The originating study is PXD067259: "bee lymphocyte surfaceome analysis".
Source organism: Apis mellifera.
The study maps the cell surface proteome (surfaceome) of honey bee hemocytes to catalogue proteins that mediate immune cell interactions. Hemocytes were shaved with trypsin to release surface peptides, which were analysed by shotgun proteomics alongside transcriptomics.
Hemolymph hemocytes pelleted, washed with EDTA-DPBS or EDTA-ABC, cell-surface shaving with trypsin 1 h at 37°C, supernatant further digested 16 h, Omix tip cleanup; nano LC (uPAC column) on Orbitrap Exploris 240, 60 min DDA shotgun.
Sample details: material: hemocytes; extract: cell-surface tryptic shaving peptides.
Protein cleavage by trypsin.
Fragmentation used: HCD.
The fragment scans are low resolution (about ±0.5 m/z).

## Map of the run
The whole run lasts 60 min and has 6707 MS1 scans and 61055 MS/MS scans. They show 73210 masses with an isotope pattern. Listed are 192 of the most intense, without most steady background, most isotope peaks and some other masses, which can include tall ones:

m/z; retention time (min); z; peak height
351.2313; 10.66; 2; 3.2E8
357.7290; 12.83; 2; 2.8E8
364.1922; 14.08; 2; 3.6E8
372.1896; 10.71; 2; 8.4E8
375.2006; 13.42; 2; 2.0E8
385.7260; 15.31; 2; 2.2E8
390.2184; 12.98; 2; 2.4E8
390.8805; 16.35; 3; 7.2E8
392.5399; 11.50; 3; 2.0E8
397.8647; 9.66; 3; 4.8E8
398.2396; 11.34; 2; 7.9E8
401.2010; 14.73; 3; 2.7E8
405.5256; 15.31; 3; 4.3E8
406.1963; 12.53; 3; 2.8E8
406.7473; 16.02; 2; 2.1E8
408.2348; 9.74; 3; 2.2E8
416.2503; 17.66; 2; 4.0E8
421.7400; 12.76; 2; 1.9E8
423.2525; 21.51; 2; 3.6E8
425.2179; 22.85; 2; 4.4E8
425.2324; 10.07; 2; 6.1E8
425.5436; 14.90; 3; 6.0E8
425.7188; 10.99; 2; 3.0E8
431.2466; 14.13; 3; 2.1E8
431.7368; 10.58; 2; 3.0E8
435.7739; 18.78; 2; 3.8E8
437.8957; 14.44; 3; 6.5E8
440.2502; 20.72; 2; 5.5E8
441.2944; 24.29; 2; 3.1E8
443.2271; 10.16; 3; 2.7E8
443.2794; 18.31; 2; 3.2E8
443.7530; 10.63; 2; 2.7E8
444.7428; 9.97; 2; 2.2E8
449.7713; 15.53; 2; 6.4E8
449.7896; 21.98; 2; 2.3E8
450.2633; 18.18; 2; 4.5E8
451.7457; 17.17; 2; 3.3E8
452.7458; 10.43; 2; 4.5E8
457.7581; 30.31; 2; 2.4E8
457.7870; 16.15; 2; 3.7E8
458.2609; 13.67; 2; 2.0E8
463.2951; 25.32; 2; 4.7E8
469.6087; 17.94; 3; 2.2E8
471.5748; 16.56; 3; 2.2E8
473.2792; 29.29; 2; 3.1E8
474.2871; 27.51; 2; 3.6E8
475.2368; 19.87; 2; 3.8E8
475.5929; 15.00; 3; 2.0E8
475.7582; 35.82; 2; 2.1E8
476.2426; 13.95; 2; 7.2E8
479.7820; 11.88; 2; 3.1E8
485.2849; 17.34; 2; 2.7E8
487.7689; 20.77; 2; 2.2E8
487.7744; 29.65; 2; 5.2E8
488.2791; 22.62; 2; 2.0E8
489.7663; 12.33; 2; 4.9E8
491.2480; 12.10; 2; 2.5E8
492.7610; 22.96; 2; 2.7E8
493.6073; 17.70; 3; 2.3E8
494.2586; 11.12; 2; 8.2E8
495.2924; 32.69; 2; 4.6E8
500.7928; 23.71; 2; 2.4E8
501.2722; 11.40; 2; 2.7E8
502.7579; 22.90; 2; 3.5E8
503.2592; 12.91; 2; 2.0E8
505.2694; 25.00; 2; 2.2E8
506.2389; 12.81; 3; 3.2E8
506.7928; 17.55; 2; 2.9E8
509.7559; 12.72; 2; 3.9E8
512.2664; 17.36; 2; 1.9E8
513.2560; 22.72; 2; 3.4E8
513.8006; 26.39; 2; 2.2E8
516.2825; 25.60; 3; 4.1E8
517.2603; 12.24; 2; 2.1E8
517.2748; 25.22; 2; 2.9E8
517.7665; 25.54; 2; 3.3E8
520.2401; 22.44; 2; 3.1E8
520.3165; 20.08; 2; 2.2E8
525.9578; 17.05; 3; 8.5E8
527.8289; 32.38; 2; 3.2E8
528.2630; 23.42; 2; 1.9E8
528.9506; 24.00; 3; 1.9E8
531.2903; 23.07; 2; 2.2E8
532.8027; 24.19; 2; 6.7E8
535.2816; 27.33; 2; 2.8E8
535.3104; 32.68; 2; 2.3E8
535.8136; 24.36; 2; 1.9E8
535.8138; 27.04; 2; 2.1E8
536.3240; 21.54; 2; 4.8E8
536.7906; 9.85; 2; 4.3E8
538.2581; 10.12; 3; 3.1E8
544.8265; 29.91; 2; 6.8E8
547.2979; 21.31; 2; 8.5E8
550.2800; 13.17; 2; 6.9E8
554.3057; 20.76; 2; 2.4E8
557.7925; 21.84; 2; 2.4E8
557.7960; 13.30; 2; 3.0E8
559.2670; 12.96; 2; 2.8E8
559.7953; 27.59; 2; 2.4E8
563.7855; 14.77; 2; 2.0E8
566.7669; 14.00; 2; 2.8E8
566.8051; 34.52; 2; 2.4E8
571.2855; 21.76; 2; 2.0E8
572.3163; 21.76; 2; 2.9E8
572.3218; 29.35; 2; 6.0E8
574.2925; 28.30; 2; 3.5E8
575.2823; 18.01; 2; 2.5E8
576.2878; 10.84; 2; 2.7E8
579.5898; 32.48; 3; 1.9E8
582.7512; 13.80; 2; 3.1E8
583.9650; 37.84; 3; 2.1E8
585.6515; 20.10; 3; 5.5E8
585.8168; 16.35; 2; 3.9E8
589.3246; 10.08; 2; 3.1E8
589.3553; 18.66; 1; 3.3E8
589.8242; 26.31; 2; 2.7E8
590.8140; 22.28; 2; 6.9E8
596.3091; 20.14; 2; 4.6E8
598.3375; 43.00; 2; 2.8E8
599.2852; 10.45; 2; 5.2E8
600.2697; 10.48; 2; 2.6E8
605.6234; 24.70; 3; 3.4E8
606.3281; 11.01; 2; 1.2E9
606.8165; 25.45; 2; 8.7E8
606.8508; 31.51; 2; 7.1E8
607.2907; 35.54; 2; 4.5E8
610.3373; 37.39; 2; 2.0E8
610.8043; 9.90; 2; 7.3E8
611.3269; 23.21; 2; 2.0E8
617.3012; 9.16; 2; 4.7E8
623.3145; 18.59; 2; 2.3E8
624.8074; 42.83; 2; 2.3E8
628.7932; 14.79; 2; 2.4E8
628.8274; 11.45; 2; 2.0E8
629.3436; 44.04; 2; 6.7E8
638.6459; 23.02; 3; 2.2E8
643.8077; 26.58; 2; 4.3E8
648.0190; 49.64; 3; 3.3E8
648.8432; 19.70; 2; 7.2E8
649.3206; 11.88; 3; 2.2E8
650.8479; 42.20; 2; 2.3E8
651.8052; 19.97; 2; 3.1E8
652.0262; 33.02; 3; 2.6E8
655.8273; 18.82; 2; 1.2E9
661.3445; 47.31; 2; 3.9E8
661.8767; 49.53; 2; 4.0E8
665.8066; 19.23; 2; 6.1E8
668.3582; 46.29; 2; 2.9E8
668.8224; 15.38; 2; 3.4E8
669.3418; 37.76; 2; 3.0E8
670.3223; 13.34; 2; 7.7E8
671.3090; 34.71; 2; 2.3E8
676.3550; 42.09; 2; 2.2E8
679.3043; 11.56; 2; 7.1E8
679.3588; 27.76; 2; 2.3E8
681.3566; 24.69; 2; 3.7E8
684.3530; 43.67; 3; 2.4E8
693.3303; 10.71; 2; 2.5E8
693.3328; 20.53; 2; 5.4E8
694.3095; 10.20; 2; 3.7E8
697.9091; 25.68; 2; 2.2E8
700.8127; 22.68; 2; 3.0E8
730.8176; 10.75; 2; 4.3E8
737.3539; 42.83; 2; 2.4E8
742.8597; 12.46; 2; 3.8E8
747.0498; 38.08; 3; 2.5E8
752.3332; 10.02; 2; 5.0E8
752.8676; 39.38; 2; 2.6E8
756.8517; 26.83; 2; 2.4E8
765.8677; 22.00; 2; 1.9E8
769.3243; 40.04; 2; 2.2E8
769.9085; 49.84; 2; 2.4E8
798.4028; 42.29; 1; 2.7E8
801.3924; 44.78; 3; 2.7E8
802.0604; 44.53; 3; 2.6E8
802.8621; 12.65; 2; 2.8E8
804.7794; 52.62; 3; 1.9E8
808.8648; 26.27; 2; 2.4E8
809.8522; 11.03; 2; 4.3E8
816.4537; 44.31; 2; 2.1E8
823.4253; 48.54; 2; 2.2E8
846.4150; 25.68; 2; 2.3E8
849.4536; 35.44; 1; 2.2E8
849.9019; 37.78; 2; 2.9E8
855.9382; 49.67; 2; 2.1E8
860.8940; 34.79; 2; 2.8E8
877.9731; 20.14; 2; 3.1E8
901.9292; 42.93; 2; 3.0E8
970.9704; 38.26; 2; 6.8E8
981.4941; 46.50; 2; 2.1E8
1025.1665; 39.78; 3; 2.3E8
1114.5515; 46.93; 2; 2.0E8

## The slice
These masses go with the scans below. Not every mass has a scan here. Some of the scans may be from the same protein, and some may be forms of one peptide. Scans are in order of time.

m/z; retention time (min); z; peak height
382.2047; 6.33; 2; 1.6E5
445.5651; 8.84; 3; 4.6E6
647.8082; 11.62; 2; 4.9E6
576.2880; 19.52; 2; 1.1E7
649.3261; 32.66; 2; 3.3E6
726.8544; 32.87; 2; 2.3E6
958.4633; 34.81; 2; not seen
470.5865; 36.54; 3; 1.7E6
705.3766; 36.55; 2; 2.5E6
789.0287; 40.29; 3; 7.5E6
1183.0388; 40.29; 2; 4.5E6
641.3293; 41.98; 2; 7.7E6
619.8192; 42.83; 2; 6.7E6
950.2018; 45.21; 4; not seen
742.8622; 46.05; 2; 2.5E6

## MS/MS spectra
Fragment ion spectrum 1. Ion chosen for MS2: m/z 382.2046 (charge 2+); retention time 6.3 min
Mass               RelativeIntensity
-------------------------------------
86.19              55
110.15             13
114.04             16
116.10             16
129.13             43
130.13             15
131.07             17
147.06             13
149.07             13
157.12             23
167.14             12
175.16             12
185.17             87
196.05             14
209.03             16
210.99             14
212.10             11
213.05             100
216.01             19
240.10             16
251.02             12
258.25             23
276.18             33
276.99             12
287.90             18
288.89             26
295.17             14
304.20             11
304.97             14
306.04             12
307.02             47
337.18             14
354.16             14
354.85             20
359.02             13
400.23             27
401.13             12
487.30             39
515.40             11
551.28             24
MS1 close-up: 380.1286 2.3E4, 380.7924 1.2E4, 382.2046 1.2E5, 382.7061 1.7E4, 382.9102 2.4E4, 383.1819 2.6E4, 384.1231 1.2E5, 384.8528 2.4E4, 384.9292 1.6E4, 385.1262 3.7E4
ID: VIAGM(ox)EK - highly likely, 95%
Interpreted peaks: 86.19 Imm-L/I; 129.13 y_1-H2O; 147.06 y_1; 185.17 a_2; 213.05 b_2; 276.18 y_2; 551.28 y_5

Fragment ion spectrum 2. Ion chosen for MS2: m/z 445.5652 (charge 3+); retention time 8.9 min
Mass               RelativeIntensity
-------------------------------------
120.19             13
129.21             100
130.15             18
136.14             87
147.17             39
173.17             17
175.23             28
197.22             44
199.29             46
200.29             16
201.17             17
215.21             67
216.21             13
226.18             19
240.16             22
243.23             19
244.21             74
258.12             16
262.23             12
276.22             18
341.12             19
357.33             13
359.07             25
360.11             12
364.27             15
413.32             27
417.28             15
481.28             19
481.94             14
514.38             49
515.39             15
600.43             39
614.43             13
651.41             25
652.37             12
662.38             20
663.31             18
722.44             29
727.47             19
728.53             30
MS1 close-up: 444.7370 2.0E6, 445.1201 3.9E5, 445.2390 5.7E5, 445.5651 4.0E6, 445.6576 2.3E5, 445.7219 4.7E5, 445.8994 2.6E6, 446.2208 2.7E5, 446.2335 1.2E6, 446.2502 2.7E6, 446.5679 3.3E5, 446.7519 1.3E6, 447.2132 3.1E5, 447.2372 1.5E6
ID: ELIEQAHTHTR - almost certain, 99%
Interpreted peaks: 175.23 y_1; 215.21 a_2; 243.23 b_2; 276.22 y_2; 413.32 y_3; 514.38 y_4; 515.39 y_4 isotope; 651.41 y_5; 652.37 y_5 isotope; 722.44 y_6

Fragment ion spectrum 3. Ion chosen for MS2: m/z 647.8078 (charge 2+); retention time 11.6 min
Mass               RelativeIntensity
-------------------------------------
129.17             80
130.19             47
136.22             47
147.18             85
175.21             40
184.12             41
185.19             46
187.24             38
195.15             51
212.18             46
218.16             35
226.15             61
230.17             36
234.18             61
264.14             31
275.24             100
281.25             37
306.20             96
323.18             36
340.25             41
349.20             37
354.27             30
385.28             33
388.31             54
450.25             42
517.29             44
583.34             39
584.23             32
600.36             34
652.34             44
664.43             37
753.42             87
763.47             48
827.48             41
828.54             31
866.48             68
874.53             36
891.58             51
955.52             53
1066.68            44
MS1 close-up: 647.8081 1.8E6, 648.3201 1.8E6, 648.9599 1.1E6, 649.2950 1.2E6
ID: NPQQYM(ox)ELGAK - almost certain, 99%
Interpreted peaks: 129.17 y_1-H2O; 136.22 Imm-Y; 147.18 y_1; 184.12 a_2; 195.15 b_2-NH3; 212.18 b_2; 218.16 y_2; 275.24 y_3; 323.18 b_3-NH3; 340.25 b_3; 388.31 y_4; 450.25 b_4-H2O; 517.29 y_5; 664.43 y_6; 827.48 y_7; 955.52 y_8

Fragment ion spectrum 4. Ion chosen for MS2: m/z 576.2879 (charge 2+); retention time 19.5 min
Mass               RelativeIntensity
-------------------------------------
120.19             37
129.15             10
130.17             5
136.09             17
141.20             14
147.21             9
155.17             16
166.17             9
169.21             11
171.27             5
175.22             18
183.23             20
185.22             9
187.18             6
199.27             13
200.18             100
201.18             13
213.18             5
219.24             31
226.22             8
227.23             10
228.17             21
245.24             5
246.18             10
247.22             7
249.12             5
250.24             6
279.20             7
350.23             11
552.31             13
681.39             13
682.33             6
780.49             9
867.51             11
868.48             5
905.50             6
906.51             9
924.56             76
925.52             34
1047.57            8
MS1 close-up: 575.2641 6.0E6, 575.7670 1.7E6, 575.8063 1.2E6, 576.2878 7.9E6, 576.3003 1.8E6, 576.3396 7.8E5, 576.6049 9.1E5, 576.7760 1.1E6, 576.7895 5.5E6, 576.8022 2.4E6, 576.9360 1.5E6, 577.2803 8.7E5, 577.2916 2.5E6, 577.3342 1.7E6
ID: NIGSVETFER - almost certain, 99%
Interpreted peaks: 120.19 Imm-F; 175.22 y_1; 200.18 a_2; 228.17 b_2; 552.31 y_4; 681.39 y_5; 682.33 y_5 isotope; 780.49 y_6; 867.51 y_7; 868.48 y_7 isotope; 906.51 y_8-H2O; 924.56 y_8; 925.52 y_8 isotope

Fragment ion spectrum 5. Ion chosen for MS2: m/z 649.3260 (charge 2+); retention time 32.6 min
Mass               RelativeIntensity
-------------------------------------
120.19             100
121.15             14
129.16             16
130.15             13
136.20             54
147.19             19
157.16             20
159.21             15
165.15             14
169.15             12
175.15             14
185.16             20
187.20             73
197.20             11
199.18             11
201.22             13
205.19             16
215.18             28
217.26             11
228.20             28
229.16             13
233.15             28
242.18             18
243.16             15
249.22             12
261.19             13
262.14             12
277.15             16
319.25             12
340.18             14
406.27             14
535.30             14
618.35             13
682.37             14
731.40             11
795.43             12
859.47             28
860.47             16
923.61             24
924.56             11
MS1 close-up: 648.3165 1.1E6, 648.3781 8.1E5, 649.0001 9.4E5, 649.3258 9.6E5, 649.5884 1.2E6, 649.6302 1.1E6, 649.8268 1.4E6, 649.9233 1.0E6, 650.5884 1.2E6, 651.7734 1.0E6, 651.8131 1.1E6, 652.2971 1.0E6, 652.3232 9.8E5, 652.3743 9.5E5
ID: GGLFGALM(ox)ESTAK - almost certain, 99%
Interpreted peaks: 120.19 Imm-F; 129.16 y_1-H2O; 147.19 y_1; 201.22 y_2-NH3; 228.20 b_3; 319.25 y_3; 406.27 y_4; 535.30 y_5; 682.37 y_6; 795.43 y_7; 923.61 y_9; 924.56 y_9 isotope

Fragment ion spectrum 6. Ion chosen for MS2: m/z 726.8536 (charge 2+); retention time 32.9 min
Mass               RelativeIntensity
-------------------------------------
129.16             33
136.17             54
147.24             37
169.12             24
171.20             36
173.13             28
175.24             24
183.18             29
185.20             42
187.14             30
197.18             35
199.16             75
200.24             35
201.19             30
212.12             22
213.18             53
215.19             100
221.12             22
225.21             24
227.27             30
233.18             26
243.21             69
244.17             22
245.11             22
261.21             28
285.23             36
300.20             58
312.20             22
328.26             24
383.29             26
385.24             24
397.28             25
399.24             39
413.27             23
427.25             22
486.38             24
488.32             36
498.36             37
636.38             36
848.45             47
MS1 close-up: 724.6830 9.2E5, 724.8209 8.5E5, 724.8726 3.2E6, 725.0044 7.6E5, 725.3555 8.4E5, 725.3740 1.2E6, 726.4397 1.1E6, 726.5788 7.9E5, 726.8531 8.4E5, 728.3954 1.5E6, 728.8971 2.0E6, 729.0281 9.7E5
ID: ELFTNPDFQVDK - highly likely, 90%
Interpreted peaks: 129.16 y_1-H2O; 147.24 y_1; 215.19 a_2; 225.21 b_2-H2O; 243.21 b_2; 636.38 y_5; 848.45 y_7

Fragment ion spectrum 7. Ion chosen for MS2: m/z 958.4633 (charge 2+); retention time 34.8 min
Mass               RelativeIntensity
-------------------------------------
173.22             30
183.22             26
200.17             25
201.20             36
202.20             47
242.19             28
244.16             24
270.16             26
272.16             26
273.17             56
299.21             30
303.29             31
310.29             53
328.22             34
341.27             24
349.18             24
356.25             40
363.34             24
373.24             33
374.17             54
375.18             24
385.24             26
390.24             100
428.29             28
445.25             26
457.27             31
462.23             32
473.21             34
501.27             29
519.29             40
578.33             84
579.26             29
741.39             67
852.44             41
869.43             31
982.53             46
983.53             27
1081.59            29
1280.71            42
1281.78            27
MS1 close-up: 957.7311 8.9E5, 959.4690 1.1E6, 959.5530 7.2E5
ID: VTSNAYAQVIQYGMNEK - almost certain, 99%
Interpreted peaks: 173.22 a_2; 183.22 b_2-H2O; 201.20 b_2; 270.16 b_3-H2O; 373.24 y_3-NH3; 385.24 b_4-NH3; 390.24 y_3; 445.25 a_5; 473.21 b_5; 578.33 y_5; 579.26 y_5 isotope; 741.39 y_6; 852.44 y_7-NH3; 869.43 y_7; 982.53 y_8; 983.53 y_8 isotope; 1081.59 y_9; 1280.71 y_11; 1281.78 y_11 isotope

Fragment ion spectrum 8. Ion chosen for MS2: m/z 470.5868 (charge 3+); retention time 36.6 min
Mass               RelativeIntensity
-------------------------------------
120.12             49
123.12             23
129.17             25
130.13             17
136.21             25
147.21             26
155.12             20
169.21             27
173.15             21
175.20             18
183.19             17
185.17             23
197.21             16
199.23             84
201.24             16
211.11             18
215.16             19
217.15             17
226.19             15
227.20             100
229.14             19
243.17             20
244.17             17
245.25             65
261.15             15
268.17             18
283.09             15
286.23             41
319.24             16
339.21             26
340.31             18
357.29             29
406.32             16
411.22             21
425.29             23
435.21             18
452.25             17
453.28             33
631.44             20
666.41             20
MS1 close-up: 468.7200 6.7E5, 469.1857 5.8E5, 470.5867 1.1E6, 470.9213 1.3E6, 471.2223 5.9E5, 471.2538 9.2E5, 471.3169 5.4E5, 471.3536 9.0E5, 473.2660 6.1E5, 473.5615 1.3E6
Relative to scan 5, the neutral mass is about 112.10 Da heavier. The peaks in common include scan 5's y_1, y_3 and y_4.
ID: KGGLFGALMESTAK - almost certain, 99%
Interpreted peaks: 120.12 Imm-F; 129.17 y_1-H2O; 147.21 y_1; 169.21 b_2-NH3; 201.24 y_2-NH3; 215.16 a_3; 226.19 b_3-NH3; 243.17 b_3; 319.24 y_3; 406.32 y_4; 631.44 b_7; 666.41 y_6

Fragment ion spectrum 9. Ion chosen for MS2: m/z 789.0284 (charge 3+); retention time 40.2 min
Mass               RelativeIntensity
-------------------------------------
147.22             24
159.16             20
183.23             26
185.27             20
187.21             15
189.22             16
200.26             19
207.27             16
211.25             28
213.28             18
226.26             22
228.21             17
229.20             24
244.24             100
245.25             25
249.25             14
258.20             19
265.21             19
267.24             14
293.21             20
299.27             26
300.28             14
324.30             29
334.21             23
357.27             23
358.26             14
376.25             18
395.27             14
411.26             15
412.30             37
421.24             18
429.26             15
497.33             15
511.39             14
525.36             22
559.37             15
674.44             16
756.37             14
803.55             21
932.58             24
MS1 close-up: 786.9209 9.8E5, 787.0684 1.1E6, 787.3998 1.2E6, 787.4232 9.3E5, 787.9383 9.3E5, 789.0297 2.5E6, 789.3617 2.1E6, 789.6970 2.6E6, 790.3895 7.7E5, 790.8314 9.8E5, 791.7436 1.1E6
ID: STYEQFVEGTGSFEEDTTLPK - almost certain, 99%
Interpreted peaks: 147.22 y_1; 189.22 b_2; 226.26 y_2-H2O; 244.24 y_2; 324.30 a_3; 334.21 b_3-H2O; 357.27 y_3; 559.37 y_5; 674.44 y_6; 756.37 b_6; 803.55 y_7; 932.58 y_8

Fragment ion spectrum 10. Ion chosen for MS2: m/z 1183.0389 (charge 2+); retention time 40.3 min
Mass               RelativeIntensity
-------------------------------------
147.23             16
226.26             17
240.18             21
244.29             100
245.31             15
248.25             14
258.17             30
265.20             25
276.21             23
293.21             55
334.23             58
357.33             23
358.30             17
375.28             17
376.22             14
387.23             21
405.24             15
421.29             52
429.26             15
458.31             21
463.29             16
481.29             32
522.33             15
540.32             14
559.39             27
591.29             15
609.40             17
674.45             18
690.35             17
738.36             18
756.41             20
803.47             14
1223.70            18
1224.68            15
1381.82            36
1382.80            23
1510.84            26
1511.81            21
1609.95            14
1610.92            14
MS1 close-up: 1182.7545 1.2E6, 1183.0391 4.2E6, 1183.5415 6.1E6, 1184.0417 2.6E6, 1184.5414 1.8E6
The same neutral mass as scan 9, in a different charge state and at about the same time. Recurring here: scan 9's b_6, y_1, y_2, y_3, y_5, y_6 and y_7.
ID: STYEQFVEGTGSFEEDTTLPK - almost certain, 99%
Interpreted peaks: 147.23 y_1; 226.26 y_2-H2O; 244.29 y_2; 334.23 b_3-H2O; 357.33 y_3; 458.31 y_4; 463.29 b_4-H2O; 481.29 b_4; 559.39 y_5; 591.29 b_5-H2O; 609.40 b_5; 674.45 y_6; 738.36 b_6-H2O; 756.41 b_6; 803.47 y_7; 1223.70 y_11; 1224.68 y_11 isotope; 1381.82 y_13; 1382.80 y_13 isotope; 1510.84 y_14; 1511.81 y_14 isotope; 1609.95 y_15; 1610.92 y_15 isotope

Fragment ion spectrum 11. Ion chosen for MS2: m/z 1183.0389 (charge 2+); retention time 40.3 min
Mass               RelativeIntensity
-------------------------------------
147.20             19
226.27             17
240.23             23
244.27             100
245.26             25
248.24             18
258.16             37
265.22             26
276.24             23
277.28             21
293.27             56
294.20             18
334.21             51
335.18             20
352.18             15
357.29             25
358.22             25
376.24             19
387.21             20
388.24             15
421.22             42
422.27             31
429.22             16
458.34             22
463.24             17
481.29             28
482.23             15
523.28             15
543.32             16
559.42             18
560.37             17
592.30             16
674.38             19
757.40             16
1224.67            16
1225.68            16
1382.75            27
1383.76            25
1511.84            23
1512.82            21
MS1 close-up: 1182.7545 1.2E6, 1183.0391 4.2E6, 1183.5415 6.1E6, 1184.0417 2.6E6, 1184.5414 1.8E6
The same precursor as scan 10 and at about the same time. The peaks in common include scan 10's b_4, y_1, y_2, y_3, y_4, y_5 and y_6.
ID: STYEQFVEGTGSFEEDTTLPK - highly likely, 90%
Interpreted peaks: 147.20 y_1; 226.27 y_2-H2O; 244.27 y_2; 334.21 b_3-H2O; 352.18 b_3; 357.29 y_3; 458.34 y_4; 463.24 b_4-H2O; 481.29 b_4; 559.42 y_5; 592.30 b_5-NH3; 674.38 y_6

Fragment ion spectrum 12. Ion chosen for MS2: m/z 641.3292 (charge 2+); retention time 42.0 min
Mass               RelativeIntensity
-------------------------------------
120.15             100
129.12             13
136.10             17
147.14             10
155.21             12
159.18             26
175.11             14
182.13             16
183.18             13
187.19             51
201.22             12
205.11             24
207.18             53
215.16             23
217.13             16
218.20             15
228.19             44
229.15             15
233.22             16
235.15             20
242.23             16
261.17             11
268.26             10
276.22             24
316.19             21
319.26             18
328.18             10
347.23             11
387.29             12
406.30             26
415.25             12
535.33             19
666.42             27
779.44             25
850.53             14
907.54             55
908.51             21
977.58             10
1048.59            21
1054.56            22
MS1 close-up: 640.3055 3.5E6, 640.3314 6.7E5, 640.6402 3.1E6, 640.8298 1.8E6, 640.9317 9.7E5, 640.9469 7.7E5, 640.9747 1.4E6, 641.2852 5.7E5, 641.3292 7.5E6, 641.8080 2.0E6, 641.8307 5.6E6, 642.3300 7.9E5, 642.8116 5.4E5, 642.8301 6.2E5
Against scan 5, this peptide measures about 15.99 Da lighter. The peaks in common include scan 5's b_3, y_1, y_3, y_4 and y_5. Moved by the same mass: scan 5's y_6 to 666.42, y_7 to 779.44, y_9 to 907.54.
ID: GGLFGALMESTAK - almost certain, 99%
Interpreted peaks: 120.15 Imm-F; 129.12 y_1-H2O; 147.14 y_1; 201.22 y_2-NH3; 218.20 y_2; 228.19 b_3; 319.26 y_3; 347.23 a_4; 406.30 y_4; 415.25 b_5-NH3; 535.33 y_5; 666.42 y_6; 779.44 y_7; 850.53 y_8; 907.54 y_9; 908.51 y_9 isotope; 1054.56 y_10

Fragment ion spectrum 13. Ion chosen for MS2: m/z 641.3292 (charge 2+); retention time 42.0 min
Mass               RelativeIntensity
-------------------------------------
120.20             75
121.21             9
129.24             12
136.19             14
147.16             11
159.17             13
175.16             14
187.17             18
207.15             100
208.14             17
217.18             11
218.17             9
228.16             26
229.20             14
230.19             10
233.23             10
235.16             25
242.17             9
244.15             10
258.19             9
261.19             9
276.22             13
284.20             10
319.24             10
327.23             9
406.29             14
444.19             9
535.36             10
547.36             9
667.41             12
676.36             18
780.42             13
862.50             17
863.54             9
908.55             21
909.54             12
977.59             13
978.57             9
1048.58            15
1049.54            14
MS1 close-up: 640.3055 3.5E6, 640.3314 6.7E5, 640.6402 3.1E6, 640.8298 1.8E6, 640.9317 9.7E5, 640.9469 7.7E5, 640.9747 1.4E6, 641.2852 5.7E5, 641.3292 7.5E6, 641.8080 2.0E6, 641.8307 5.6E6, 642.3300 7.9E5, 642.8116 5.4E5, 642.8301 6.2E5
Same precursor as scan 12 and at about the same time. Recurring here: that scan's b_3, y_1, y_3, y_4 and y_5.
ID: GGLFGALMESTAK - highly likely, 95%
Interpreted peaks: 120.20 Imm-F; 129.24 y_1-H2O; 147.16 y_1; 228.16 b_3; 319.24 y_3; 406.29 y_4; 535.36 y_5

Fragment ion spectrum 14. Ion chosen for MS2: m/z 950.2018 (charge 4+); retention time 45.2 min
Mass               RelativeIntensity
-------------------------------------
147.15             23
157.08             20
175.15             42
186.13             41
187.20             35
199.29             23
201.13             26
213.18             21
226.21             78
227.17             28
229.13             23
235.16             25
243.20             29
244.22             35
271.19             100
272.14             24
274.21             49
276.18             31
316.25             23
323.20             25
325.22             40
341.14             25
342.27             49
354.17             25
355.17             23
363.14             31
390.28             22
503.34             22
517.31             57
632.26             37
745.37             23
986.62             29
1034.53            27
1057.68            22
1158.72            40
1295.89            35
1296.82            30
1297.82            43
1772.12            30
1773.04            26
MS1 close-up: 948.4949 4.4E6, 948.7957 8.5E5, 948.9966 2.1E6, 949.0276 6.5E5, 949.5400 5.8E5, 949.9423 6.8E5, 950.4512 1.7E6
ID: VGNVSFQMPQQGEMTFDKPYSEHTAQLIDNEVR at M+2 - highly likely, 90%
Interpreted peaks: 157.08 b_2; 175.15 y_1; 229.13 b_5^2+; 243.20 a_3; 271.19 b_3; 274.21 y_2; 342.27 a_4; 517.31 y_4; 632.26 y_5; 745.37 y_6; 986.62 y_8; 1057.68 y_9; 1158.72 y_10; 1295.89 y_11; 1296.82 y_11 isotope

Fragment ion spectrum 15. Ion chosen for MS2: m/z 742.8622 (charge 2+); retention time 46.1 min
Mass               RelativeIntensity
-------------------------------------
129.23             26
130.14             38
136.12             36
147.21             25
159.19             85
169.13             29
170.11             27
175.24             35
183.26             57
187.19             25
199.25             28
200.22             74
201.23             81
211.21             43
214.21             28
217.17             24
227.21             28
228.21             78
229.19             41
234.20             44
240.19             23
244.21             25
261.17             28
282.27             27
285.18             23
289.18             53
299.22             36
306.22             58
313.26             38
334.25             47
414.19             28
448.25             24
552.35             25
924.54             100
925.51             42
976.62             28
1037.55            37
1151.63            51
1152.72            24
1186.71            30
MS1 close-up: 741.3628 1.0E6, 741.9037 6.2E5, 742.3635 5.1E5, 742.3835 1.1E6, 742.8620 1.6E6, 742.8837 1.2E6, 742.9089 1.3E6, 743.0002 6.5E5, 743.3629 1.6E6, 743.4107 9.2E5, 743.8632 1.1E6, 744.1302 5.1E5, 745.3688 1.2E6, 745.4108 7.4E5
Relative to scan 4, this peptide measures about 333.15 Da heavier. Recurring here: that scan's y_1, y_4 and y_8.
ID: WFNIGSVETFER - highly likely, 90%
Interpreted peaks: 175.24 y_1; 306.22 a_2; 334.25 b_2; 448.25 b_3; 552.35 y_4; 924.54 y_8; 925.51 y_8 isotope; 1037.55 y_9; 1151.63 y_10; 1152.72 y_10 isotope

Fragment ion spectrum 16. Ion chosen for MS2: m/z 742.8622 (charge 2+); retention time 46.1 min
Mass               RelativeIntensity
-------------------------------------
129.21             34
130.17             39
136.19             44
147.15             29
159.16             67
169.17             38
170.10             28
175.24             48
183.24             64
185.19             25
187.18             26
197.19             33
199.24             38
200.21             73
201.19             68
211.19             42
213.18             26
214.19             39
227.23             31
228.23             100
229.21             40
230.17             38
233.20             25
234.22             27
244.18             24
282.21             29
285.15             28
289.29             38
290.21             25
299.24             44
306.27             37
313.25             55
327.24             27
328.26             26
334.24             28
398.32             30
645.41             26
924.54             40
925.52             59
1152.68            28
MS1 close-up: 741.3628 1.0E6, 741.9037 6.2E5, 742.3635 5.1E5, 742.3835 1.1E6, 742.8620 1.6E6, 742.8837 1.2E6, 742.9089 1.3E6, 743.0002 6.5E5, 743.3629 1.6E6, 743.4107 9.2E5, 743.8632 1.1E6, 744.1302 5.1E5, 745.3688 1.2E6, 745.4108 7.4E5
The same precursor as scan 15 and at about the same time. The peaks in common include scan 15's b_2, y_1 and y_8.
ID: WFNIGSVETFER - about even, 55% or none of these - about even, 45%
Interpreted peaks: 175.24 y_1; 306.27 a_2; 334.24 b_2; 924.54 y_8

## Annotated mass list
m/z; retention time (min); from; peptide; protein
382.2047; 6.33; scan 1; VIAGM(ox)EK; AFG3-like protein 2 (A0A7M7RAK7)
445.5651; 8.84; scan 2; ELIEQAHTHTR; AFG3-like protein 2 (A0A7M7RAK7)
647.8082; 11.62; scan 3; NPQQYM(ox)ELGAK; AFG3-like protein 2 (A0A7M7RAK7)
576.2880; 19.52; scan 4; NIGSVETFER; AFG3-like protein 2 (A0A7M7RAK7)
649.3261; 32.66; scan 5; GGLFGALM(ox)ESTAK; AFG3-like protein 2 (A0A7M7RAK7)
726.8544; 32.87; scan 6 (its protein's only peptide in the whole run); ELFTNPDFQVDK; Nucleolar protein 10 (A0A7M7R878) (rests on one peptide)
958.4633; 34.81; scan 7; VTSNAYAQVIQYGMNEK; AFG3-like protein 2 (A0A7M7RAK7)
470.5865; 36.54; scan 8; KGGLFGALMESTAK; AFG3-like protein 2 (A0A7M7RAK7)
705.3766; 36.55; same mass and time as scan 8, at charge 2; KGGLFGALMESTAK; AFG3-like protein 2 (A0A7M7RAK7)
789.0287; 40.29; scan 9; STYEQFVEGTGSFEEDTTLPK; AFG3-like protein 2 (A0A7M7RAK7)
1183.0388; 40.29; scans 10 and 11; STYEQFVEGTGSFEEDTTLPK; AFG3-like protein 2 (A0A7M7RAK7)
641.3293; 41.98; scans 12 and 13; GGLFGALMESTAK; AFG3-like protein 2 (A0A7M7RAK7)
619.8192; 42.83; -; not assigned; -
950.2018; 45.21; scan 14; VGNVSFQMPQQGEMTFDKPYSEHTAQLIDNEVR at M+2; AFG3-like protein 2 (A0A7M7RAK7)
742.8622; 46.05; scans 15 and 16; WFNIGSVETFER; AFG3-like protein 2 (A0A7M7RAK7)

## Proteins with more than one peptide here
- Scans 1, 2, 3, 4, 5, 7, 8, 9, 10, 11, 12, 13, 14 and 15: 10 peptides of AFG3-like protein 2 (552166, A0A7M7RAK7). These scans cover residues 206-217, 276-289, 322-332, 543-549, 644-704 and 745-765 of its 803 residues. Scan 16 may belong here too.